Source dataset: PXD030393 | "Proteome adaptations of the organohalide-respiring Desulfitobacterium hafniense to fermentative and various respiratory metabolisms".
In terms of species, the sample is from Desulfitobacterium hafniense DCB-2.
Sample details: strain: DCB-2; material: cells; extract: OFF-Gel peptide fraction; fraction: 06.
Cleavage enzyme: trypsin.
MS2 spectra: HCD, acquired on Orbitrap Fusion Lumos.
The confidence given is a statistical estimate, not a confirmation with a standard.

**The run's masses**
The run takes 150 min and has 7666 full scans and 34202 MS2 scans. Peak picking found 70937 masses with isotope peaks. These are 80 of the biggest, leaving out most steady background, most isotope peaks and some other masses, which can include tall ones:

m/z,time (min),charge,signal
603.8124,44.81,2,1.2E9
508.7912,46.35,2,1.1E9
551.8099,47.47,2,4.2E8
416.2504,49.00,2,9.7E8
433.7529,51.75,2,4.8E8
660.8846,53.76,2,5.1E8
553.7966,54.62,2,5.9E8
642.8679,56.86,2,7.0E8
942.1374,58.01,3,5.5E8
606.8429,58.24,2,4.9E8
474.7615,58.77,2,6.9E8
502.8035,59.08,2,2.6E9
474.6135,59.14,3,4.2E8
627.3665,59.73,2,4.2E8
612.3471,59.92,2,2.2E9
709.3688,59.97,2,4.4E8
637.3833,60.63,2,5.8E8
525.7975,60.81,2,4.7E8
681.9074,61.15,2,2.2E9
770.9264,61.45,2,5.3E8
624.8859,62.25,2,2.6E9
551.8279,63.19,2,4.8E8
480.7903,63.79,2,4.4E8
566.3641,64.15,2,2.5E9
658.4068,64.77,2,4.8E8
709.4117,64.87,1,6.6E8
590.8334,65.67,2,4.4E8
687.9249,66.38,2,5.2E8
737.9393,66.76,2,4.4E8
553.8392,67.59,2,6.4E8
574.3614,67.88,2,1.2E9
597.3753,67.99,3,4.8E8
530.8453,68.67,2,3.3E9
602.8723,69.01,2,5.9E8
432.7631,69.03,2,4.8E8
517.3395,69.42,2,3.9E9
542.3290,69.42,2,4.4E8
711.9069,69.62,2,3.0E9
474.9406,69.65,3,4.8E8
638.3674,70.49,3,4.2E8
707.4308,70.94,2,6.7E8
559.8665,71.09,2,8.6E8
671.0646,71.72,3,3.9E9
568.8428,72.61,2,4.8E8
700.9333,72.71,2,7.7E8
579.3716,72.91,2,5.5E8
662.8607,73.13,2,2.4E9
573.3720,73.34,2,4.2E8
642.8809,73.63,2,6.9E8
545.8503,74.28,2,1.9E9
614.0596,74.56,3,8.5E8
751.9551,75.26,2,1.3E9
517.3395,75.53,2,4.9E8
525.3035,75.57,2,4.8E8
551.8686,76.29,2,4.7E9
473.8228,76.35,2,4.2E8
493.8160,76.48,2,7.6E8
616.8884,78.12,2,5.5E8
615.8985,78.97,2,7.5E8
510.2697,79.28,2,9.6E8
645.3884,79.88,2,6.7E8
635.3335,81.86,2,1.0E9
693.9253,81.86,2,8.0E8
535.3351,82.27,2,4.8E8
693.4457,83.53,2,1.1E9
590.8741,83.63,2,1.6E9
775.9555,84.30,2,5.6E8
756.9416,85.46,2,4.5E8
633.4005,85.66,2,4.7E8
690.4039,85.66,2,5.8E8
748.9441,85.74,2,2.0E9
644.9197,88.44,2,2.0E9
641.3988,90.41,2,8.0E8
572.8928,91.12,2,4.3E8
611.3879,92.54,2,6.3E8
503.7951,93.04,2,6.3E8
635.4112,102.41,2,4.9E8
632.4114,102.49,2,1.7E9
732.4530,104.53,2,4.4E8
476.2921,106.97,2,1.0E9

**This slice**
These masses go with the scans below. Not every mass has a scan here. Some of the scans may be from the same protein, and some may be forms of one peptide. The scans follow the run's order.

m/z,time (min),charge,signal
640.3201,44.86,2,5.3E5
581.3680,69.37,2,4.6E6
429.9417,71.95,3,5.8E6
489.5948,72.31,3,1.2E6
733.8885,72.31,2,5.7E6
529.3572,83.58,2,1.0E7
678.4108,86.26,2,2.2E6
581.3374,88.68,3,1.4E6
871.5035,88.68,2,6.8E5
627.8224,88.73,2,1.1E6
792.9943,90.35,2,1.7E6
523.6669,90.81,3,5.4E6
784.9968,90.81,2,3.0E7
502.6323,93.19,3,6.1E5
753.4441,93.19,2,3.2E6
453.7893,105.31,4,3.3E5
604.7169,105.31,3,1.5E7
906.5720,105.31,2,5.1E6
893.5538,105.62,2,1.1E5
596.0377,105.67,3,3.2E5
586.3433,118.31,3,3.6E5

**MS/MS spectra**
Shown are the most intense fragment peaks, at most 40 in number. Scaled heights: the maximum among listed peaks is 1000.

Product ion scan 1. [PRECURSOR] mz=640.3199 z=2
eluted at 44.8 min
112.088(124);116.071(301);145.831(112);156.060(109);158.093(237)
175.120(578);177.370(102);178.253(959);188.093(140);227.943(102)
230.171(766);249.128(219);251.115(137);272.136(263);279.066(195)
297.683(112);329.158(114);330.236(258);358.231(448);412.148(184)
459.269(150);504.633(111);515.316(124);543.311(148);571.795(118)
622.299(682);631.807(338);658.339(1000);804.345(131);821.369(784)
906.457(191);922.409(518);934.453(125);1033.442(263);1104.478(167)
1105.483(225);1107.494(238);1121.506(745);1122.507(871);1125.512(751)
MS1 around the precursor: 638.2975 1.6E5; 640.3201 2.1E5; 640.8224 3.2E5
Candidates, best first:
1) [+229.1629]-QGQDM[+31.9898]IGNR [90%]
Fragment ions: [(112.088, "imm. R-NH3"), (158.093, "y1-NH3"), (175.120, "y1"), (230.171, "cleaved tag"), (272.136, "y2-NH3"), (279.066, "internal-DM[+31.9898]"), (329.158, "y3-NH3"), (330.236, "a1"), (358.231, "b1"), (459.269, "y4"), (515.316, "a3"), (543.311, "b3"), (622.299, "y5"), (631.807, "prec-NH3 2+"), (658.339, "b4"), (804.345, "b5-NH3"), (821.369, "b5"), (906.457, "a6"), (922.409, "y8"), (934.453, "b6")]

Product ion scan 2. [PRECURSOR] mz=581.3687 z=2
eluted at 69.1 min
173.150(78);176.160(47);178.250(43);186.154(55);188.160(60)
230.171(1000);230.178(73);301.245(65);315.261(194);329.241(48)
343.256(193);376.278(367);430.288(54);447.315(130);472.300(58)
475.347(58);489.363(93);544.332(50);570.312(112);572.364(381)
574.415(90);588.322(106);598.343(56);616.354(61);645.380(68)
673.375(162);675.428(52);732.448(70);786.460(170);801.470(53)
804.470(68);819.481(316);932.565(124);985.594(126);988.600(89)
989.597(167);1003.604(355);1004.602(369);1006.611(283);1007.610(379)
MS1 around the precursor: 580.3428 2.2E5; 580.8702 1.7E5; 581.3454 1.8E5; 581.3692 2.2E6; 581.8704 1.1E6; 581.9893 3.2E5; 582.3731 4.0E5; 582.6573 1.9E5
Candidates, best first:
1) [+229.1629]-ISGGEIK[+229.1629] [99%]
Fragment ions: [(230.171, "cleaved tag"), (315.261, "a1"), (343.256, "b1"), (376.278, "y1"), (430.288, "b2"), (489.363, "y2"), (544.332, "b4"), (572.364, "prec-H2O 2+"), (645.380, "a5"), (673.375, "b5"), (675.428, "y4"), (732.448, "y5"), (786.460, "b6"), (801.470, "y6-H2O"), (819.481, "y6")]

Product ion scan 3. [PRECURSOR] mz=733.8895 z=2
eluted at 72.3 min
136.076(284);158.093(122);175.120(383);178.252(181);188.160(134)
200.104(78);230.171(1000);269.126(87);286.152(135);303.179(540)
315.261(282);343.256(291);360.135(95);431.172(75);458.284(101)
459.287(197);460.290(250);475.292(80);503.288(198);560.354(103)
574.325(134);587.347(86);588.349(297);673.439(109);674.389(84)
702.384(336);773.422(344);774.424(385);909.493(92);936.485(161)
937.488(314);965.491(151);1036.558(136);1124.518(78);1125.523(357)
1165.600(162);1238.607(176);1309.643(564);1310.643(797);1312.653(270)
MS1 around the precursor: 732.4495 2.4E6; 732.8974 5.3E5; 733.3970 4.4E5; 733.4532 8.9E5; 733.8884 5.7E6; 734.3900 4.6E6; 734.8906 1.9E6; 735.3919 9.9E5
Candidates, best first:
1) [+229.1629]-LC[+57.0215]AQAYVEQR [99%]
Fragment ions: [(136.076, "imm. Y"), (158.093, "y1-NH3"), (175.120, "y1"), (230.171, "cleaved tag"), (286.152, "y2-NH3"), (303.179, "y2"), (315.261, "a1"), (343.256, "b1"), (360.135, "internal-C[+57.0215]AQ"), (431.172, "internal-C[+57.0215]AQA"), (475.292, "a2"), (503.288, "b2"), (574.325, "b3"), (674.389, "a4"), (702.384, "b4"), (773.422, "b5"), (936.485, "b6"), (1124.518, "y9")]

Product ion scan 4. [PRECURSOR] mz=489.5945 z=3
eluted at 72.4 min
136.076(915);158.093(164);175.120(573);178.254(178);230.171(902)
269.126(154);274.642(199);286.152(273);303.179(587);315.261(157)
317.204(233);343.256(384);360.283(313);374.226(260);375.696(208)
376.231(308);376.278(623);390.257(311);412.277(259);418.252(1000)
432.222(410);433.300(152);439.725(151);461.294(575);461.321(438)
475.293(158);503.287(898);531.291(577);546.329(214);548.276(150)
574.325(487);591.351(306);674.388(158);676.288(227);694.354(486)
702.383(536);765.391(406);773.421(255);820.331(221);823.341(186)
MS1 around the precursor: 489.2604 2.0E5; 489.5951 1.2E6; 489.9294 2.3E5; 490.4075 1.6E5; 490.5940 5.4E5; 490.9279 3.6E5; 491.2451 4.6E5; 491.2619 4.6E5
The same neutral mass as scan 3, at another charge and at about the same time. Shared peaks include that scan's b1, b2, b3, b4, b5, y1 and y2.
Candidates, best first:
1) [+229.1629]-LC[+57.0215]AQAYVEQR [99%]
Fragment ions: [(136.076, "imm. Y"), (158.093, "y1-NH3"), (175.120, "y1"), (230.171, "cleaved tag"), (286.152, "y2-NH3"), (303.179, "y2"), (315.261, "a1"), (343.256, "b1"), (432.222, "y3"), (475.293, "a2"), (503.287, "b2"), (531.291, "y4"), (546.329, "a3"), (574.325, "b3"), (674.388, "a4"), (694.354, "y5"), (702.383, "b4"), (765.391, "y6"), (773.421, "b5")]

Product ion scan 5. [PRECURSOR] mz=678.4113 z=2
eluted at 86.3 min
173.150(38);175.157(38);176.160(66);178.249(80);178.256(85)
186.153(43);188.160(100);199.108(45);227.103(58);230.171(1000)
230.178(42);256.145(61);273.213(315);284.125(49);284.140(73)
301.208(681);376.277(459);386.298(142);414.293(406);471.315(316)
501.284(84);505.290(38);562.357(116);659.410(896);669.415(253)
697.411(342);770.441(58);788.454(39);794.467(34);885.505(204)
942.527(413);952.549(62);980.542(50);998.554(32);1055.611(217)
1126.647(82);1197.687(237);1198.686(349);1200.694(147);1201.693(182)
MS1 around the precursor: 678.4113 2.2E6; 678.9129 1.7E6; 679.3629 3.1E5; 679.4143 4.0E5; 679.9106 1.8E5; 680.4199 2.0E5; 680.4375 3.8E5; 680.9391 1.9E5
Candidates, best first:
1) [+229.1629]-ALGPEPWK[+229.1629] [99%]
Fragment ions: [(199.108, "internal-PE-CO"), (227.103, "internal-PE"), (230.171, "cleaved tag"), (256.145, "internal-PW-CO"), (273.213, "a1"), (284.125, "internal-GPE"), (284.140, "internal-PW"), (301.208, "b1"), (376.277, "y1"), (386.298, "a2"), (414.293, "b2"), (471.315, "b3"), (562.357, "y2"), (659.410, "y3"), (669.415, "a5"), (697.411, "b5"), (770.441, "y4-H2O"), (788.454, "y4"), (794.467, "b6"), (885.505, "y5"), (942.527, "y6"), (952.549, "a7"), (980.542, "b7"), (1055.611, "y7")]

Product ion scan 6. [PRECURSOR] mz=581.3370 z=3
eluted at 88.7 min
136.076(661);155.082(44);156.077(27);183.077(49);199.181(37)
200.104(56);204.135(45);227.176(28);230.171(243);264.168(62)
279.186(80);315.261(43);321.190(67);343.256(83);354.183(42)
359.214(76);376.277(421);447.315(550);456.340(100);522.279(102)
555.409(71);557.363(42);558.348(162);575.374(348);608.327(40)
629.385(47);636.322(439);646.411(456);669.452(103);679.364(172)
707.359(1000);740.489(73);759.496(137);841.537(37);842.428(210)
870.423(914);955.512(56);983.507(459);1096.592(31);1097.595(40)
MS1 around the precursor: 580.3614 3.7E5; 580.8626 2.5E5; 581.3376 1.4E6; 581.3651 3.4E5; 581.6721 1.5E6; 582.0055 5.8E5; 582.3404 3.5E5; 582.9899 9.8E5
Candidates, best first:
1) [+229.1629]-EYNAYLIAQAK[+229.1629] [99%]
Fragment ions: [(136.076, "imm. Y"), (199.181, "internal-LI-CO"), (200.104, "internal-AQ"), (227.176, "internal-LI"), (230.171, "cleaved tag"), (359.214, "b1"), (376.277, "y1"), (447.315, "y2"), (522.279, "b2"), (557.363, "y3-H2O"), (558.348, "y3-NH3"), (575.374, "y3"), (608.327, "a3"), (629.385, "y4-NH3"), (636.322, "b3"), (646.411, "y4"), (679.364, "a4"), (707.359, "b4"), (759.496, "y5"), (842.428, "a5"), (870.423, "b5"), (955.512, "a6"), (983.507, "b6"), (1096.592, "b7"), (1097.595, "b7 isotope")]

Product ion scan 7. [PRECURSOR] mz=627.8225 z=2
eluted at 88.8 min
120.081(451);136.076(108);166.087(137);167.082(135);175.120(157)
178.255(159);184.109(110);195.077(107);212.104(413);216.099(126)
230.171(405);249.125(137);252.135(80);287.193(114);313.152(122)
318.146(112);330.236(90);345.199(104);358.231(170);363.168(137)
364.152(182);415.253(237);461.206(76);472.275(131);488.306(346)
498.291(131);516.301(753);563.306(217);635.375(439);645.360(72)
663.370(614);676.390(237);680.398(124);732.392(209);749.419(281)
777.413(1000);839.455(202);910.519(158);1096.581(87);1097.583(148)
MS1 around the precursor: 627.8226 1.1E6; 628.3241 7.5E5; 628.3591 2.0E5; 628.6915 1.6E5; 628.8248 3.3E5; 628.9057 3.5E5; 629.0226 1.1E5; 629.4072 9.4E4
Candidates, best first:
1) [+229.1629]-GAGTFNPNTF [99%]
Fragment ions: [(120.081, "imm. F"), (166.087, "y1"), (184.109, "internal-NP-CO"), (212.104, "internal-NP"), (216.099, "internal-NT"), (230.171, "cleaved tag"), (249.125, "y2-H2O"), (287.193, "b1"), (313.152, "internal-PNT"), (330.236, "a2"), (358.231, "b2"), (363.168, "y3-H2O"), (364.152, "y3-NH3"), (415.253, "b3"), (461.206, "y4-NH3"), (488.306, "a4"), (498.291, "b4-H2O"), (516.301, "b4"), (635.375, "a5"), (645.360, "b5-H2O"), (663.370, "b5"), (749.419, "a6"), (777.413, "b6")]

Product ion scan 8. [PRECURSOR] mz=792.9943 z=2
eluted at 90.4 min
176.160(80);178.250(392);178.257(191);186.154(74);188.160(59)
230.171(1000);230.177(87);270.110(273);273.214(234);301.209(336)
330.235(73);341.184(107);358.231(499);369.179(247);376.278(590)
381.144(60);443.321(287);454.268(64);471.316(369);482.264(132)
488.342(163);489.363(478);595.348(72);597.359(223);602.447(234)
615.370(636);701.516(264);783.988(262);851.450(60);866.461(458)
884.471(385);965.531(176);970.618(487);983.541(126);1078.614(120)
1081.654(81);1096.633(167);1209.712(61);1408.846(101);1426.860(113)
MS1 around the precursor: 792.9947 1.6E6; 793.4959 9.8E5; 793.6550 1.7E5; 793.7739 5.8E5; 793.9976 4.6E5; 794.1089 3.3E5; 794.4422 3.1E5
Candidates, best first: none found

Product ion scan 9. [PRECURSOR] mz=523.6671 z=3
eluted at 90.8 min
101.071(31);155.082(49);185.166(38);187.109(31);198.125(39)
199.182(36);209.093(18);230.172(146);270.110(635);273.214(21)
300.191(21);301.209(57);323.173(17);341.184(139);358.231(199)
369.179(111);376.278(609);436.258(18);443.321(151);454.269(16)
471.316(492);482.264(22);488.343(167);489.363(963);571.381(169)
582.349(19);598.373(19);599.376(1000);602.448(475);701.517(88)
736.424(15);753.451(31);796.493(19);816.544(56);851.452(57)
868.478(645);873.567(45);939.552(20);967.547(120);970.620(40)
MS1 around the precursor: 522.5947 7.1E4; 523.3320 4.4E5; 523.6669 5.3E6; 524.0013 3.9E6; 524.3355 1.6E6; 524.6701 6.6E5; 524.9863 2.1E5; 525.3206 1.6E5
Candidates, best first:
1) [+229.1629]-AGLQPGDVIIK[+229.1629] [99%]
Fragment ions: [(101.071, "imm. Q"), (155.082, "internal-PG"), (230.172, "cleaved tag"), (270.110, "internal-PGD"), (273.214, "a1"), (301.209, "b1"), (358.231, "b2"), (369.179, "internal-PGDV"), (376.278, "y1"), (443.321, "a3"), (471.316, "b3"), (482.264, "internal-PGDVI"), (489.363, "y2"), (571.381, "a4"), (582.349, "b4-NH3"), (599.376, "b4"), (602.448, "y3"), (701.517, "y4"), (736.424, "b6-NH3"), (753.451, "b6"), (816.544, "y5"), (851.452, "b7-NH3"), (868.478, "b7"), (873.567, "y6"), (939.552, "a8"), (967.547, "b8"), (970.620, "y7")]

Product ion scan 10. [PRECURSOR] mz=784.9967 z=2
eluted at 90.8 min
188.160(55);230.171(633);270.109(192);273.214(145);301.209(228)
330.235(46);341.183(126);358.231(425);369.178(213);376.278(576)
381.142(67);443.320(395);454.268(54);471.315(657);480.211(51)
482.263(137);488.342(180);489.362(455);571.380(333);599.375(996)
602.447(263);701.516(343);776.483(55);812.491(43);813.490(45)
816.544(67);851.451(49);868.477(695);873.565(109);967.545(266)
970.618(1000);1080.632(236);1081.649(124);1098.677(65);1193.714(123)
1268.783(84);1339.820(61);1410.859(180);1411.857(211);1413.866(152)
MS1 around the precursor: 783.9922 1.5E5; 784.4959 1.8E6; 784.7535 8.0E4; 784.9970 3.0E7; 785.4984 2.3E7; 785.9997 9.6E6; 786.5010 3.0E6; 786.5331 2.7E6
The same neutral mass as scan 9, in a different charge state and at about the same time. Shared peaks include scan 9's b8, y1, y2, y3, y4, y5, y6 and y7.
Candidates, best first:
1) [+229.1629]-AGLQPGDVIIK[+229.1629] [99%]
Fragment ions: [(230.171, "cleaved tag"), (270.109, "internal-PGD"), (273.214, "a1"), (301.209, "b1"), (330.235, "a2"), (358.231, "b2"), (369.178, "internal-PGDV"), (376.278, "y1"), (443.320, "a3"), (471.315, "b3"), (482.263, "internal-PGDVI"), (489.362, "y2"), (571.380, "a4"), (599.375, "b4"), (602.447, "y3"), (701.516, "y4"), (776.483, "prec-NH3 2+"), (816.544, "y5"), (851.451, "b7-NH3"), (868.477, "b7"), (873.565, "y6"), (967.545, "b8"), (970.618, "y7"), (1080.632, "b9"), (1081.649, "y8-NH3"), (1098.677, "y8"), (1193.714, "b10"), (1268.783, "y10")]

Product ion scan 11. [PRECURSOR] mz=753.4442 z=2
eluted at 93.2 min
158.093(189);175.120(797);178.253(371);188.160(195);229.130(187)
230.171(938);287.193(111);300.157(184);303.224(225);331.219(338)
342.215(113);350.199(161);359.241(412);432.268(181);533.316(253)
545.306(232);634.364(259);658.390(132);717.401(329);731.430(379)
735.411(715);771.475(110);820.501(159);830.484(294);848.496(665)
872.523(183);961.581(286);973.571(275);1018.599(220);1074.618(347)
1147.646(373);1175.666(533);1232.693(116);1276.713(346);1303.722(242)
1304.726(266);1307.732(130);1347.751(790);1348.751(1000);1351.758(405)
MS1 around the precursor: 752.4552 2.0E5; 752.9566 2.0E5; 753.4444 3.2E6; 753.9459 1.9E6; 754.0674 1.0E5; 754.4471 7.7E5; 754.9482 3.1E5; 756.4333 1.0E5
Candidates, best first:
1) [+229.1629]-TTTTTLIGELAR [99%]
Fragment ions: [(158.093, "y1-NH3"), (175.120, "y1"), (229.130, "y2-NH3"), (230.171, "cleaved tag"), (300.157, "internal-IGE"), (303.224, "a1"), (331.219, "b1"), (342.215, "y3-NH3"), (359.241, "y3"), (432.268, "b2"), (533.316, "b3"), (545.306, "y5"), (634.364, "b4"), (658.390, "y6"), (717.401, "b5-H2O"), (735.411, "b5"), (771.475, "y7"), (820.501, "a6"), (830.484, "b6-H2O"), (848.496, "b6"), (872.523, "y8"), (961.581, "b7"), (973.571, "y9"), (1018.599, "b8"), (1074.618, "y10"), (1147.646, "b9"), (1175.666, "y11")]

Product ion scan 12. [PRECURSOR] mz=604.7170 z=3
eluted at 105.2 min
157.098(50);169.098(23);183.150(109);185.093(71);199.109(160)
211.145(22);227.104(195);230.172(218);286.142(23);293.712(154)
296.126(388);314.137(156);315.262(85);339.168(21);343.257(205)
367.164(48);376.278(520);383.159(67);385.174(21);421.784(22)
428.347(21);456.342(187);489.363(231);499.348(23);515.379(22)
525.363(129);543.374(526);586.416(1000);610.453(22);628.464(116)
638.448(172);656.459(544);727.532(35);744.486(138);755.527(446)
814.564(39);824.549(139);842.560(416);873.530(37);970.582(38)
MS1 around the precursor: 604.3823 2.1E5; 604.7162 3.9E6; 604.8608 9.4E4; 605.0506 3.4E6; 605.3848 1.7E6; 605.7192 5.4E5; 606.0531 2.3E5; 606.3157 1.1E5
Candidates, best first:
1) [+229.1629]-IISIVSPESAPIK[+229.1629] [99%]
Fragment ions: [(157.098, "internal-SP-CO"), (169.098, "internal-AP"), (183.150, "internal-PI-CO"), (185.093, "internal-SP"), (199.109, "internal-PE-CO"), (211.145, "internal-PI"), (227.104, "internal-PE"), (230.172, "cleaved tag"), (293.712, "y3 2+"), (296.126, "internal-SPE-H2O"), (314.137, "internal-SPE"), (315.262, "a1"), (343.257, "b1"), (376.278, "y1"), (385.174, "internal-PESA"), (428.347, "a2"), (456.342, "b2"), (489.363, "y2"), (515.379, "a3"), (525.363, "b3-H2O"), (543.374, "b3"), (586.416, "y3"), (628.464, "a4"), (638.448, "b4-H2O"), (656.459, "b4"), (727.532, "a5"), (744.486, "y5"), (755.527, "b5"), (814.564, "a6"), (824.549, "b6-H2O"), (842.560, "b6"), (873.530, "y6"), (970.582, "y7")]

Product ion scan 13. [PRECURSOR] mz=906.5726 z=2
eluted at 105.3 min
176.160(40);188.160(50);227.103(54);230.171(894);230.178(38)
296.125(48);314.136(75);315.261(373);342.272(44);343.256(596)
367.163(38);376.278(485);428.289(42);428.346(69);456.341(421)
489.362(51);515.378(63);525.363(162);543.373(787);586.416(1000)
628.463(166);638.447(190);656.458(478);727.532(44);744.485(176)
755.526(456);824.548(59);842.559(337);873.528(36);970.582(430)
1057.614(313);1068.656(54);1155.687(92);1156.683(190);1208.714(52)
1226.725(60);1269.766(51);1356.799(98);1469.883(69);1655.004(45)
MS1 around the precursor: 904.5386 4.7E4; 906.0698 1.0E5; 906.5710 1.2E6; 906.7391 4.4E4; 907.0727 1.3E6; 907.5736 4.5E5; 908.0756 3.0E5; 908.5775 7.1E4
The same neutral mass as scan 12, at another charge and at about the same time. Recurring here: that scan's b5, b6, y1, y2, y3, y5, y6 and y7.
Candidates, best first:
1) [+229.1629]-IISIVSPESAPIK[+229.1629] [99%]
Fragment ions: [(227.103, "internal-PE"), (230.171, "cleaved tag"), (296.125, "internal-SPE-H2O"), (314.136, "internal-SPE"), (315.261, "a1"), (343.256, "b1"), (376.278, "y1"), (428.346, "a2"), (456.341, "b2"), (489.362, "y2"), (515.378, "a3"), (525.363, "b3-H2O"), (543.373, "b3"), (586.416, "y3"), (628.463, "a4"), (638.447, "b4-H2O"), (656.458, "b4"), (727.532, "a5"), (744.485, "y5"), (755.526, "b5"), (824.548, "b6-H2O"), (842.559, "b6"), (873.528, "y6"), (970.582, "y7"), (1057.614, "y8"), (1068.656, "b8"), (1155.687, "b9"), (1156.683, "y9"), (1208.714, "b10-H2O"), (1226.725, "b10"), (1269.766, "y10"), (1356.799, "y11"), (1469.883, "y12")]

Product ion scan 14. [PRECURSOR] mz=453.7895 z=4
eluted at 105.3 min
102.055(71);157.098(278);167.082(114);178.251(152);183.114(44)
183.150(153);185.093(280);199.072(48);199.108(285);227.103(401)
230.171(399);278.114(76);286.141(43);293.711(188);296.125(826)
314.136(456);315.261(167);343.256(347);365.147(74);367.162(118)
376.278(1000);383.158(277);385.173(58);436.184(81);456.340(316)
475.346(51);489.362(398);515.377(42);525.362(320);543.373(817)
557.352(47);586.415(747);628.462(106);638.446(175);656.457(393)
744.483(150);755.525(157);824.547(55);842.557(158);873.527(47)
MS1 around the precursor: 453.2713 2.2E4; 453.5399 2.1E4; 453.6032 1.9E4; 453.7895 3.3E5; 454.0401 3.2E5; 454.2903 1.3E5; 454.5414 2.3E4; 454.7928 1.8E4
The same neutral mass as scan 12, in a different charge state and at about the same time. The peaks in common include that scan's b5, b6, y1, y2, y3, y3 2+, y5 and y6.
Candidates, best first:
1) [+229.1629]-IISIVSPESAPIK[+229.1629] [99%]
Fragment ions: [(102.055, "imm. E"), (157.098, "internal-SP-CO"), (167.082, "internal-SP-H2O"), (185.093, "internal-SP"), (199.108, "internal-PE-CO"), (227.103, "internal-PE"), (230.171, "cleaved tag"), (293.711, "y3 2+"), (296.125, "internal-SPE-H2O"), (314.136, "internal-SPE"), (315.261, "a1"), (343.256, "b1"), (376.278, "y1"), (385.173, "internal-PESA"), (456.340, "b2"), (489.362, "y2"), (515.377, "a3"), (525.362, "b3-H2O"), (543.373, "b3"), (586.415, "y3"), (628.462, "a4"), (638.446, "b4-H2O"), (656.457, "b4"), (744.483, "y5"), (755.525, "b5"), (824.547, "b6-H2O"), (842.557, "b6"), (873.527, "y6")]

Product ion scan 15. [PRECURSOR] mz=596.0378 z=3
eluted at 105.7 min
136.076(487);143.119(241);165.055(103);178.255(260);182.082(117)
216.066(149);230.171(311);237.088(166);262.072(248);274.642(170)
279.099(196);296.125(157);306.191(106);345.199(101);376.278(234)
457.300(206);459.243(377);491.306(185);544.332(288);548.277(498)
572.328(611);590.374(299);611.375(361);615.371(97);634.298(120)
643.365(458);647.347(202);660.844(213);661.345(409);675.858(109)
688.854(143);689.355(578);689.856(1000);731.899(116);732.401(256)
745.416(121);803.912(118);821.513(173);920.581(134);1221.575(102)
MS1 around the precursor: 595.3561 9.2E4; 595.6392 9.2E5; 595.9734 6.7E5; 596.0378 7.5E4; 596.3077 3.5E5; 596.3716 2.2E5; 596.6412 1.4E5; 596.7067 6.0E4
Candidates, best first:
1) [+229.1629]-VQPGPIVYIVDK[+229.1629] [99%]
Fragment ions: [(136.076, "imm. Y"), (230.171, "cleaved tag"), (376.278, "y1"), (457.300, "b2"), (491.306, "y2"), (590.374, "y3"), (611.375, "b4"), (821.513, "b6"), (920.581, "b7")]

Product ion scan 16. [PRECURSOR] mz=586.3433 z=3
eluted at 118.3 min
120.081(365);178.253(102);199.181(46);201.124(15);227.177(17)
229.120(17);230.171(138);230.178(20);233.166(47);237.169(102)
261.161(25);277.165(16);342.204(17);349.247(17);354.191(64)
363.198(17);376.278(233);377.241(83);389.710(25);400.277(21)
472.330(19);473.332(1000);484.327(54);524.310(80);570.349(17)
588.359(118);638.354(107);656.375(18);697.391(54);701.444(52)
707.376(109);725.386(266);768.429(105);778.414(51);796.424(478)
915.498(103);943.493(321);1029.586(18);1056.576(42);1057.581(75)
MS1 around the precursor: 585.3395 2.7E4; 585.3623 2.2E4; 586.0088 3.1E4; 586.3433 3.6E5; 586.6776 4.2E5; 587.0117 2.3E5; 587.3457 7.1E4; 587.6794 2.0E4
Candidates, best first:
1) [+229.1629]-FFNSAFLIDPK[+229.1629] [99%]
Fragment ions: [(120.081, "imm. F"), (199.181, "internal-LI-CO"), (201.124, "internal-ID-CO"), (227.177, "internal-LI"), (229.120, "internal-ID"), (230.171, "cleaved tag"), (233.166, "internal-FL-CO"), (237.169, "y2 2+"), (261.161, "internal-FL"), (342.204, "internal-LID"), (349.247, "a1"), (376.278, "y1"), (377.241, "b1"), (473.332, "y2"), (524.310, "b2"), (570.349, "y3-H2O"), (588.359, "y3"), (638.354, "b3"), (697.391, "a4"), (701.444, "y4"), (707.376, "b4-H2O"), (725.386, "b4"), (768.429, "a5"), (778.414, "b5-H2O"), (796.424, "b5"), (915.498, "a6"), (943.493, "b6"), (1056.576, "b7")]

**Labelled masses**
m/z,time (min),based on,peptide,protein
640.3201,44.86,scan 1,[+229.1629]-QGQDM[+31.9898]IGNR,recA
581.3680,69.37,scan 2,[+229.1629]-ISGGEIK[+229.1629],Dockerin type 1 (B8FTA4)
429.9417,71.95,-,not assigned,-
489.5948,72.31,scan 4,[+229.1629]-LC[+57.0215]AQAYVEQR,glyQ
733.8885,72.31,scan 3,[+229.1629]-LC[+57.0215]AQAYVEQR,glyQ
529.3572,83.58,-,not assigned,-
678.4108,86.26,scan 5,[+229.1629]-ALGPEPWK[+229.1629],glyQ
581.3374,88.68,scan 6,[+229.1629]-EYNAYLIAQAK[+229.1629],Nitrilase/cyanide hydratase and apolipoprotein N-acyltransferase (B8G0V2)
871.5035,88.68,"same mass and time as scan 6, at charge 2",[+229.1629]-EYNAYLIAQAK[+229.1629],Nitrilase/cyanide hydratase and apolipoprotein N-acyltransferase (B8G0V2)
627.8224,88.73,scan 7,[+229.1629]-GAGTFNPNTF,glyQ
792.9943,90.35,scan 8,not assigned,-
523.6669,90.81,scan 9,[+229.1629]-AGLQPGDVIIK[+229.1629],Carboxyl-terminal protease (B8FYY2)
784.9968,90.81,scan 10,[+229.1629]-AGLQPGDVIIK[+229.1629],Carboxyl-terminal protease (B8FYY2)
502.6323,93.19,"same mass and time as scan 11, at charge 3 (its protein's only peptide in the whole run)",[+229.1629]-TTTTTLIGELAR,murD (rests on one peptide)
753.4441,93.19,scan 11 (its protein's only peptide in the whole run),[+229.1629]-TTTTTLIGELAR,murD (rests on one peptide)
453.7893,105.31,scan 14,[+229.1629]-IISIVSPESAPIK[+229.1629],Dhaf_3895
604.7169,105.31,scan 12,[+229.1629]-IISIVSPESAPIK[+229.1629],Dhaf_3895
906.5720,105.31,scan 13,[+229.1629]-IISIVSPESAPIK[+229.1629],Dhaf_3895
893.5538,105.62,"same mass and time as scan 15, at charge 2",[+229.1629]-VQPGPIVYIVDK[+229.1629],Carboxyl-terminal protease (B8FYY2)
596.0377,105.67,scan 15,[+229.1629]-VQPGPIVYIVDK[+229.1629],Carboxyl-terminal protease (B8FYY2)
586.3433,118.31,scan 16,[+229.1629]-FFNSAFLIDPK[+229.1629],Nitrilase/cyanide hydratase and apolipoprotein N-acyltransferase (B8G0V2)

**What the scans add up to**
- Scans 3, 4, 5 and 7: 3 peptides of Glycine--tRNA ligase alpha subunit (glyQ, B8FUJ1). These scans cover residues 30-39, 42-49 and 270-279 of its 296 residues.
- Scans 6 and 16: 2 peptides of Nitrilase/cyanide hydratase and apolipoprotein N-acyltransferase (Dhaf_0304, B8G0V2). These scans cover residues 94-104 and 114-124 of its 356 residues.
- Scans 9, 10 and 15: 2 peptides of Carboxyl-terminal protease (Dhaf_4739, B8FYY2). These scans cover residues 129-139 and 257-268 of its 395 residues.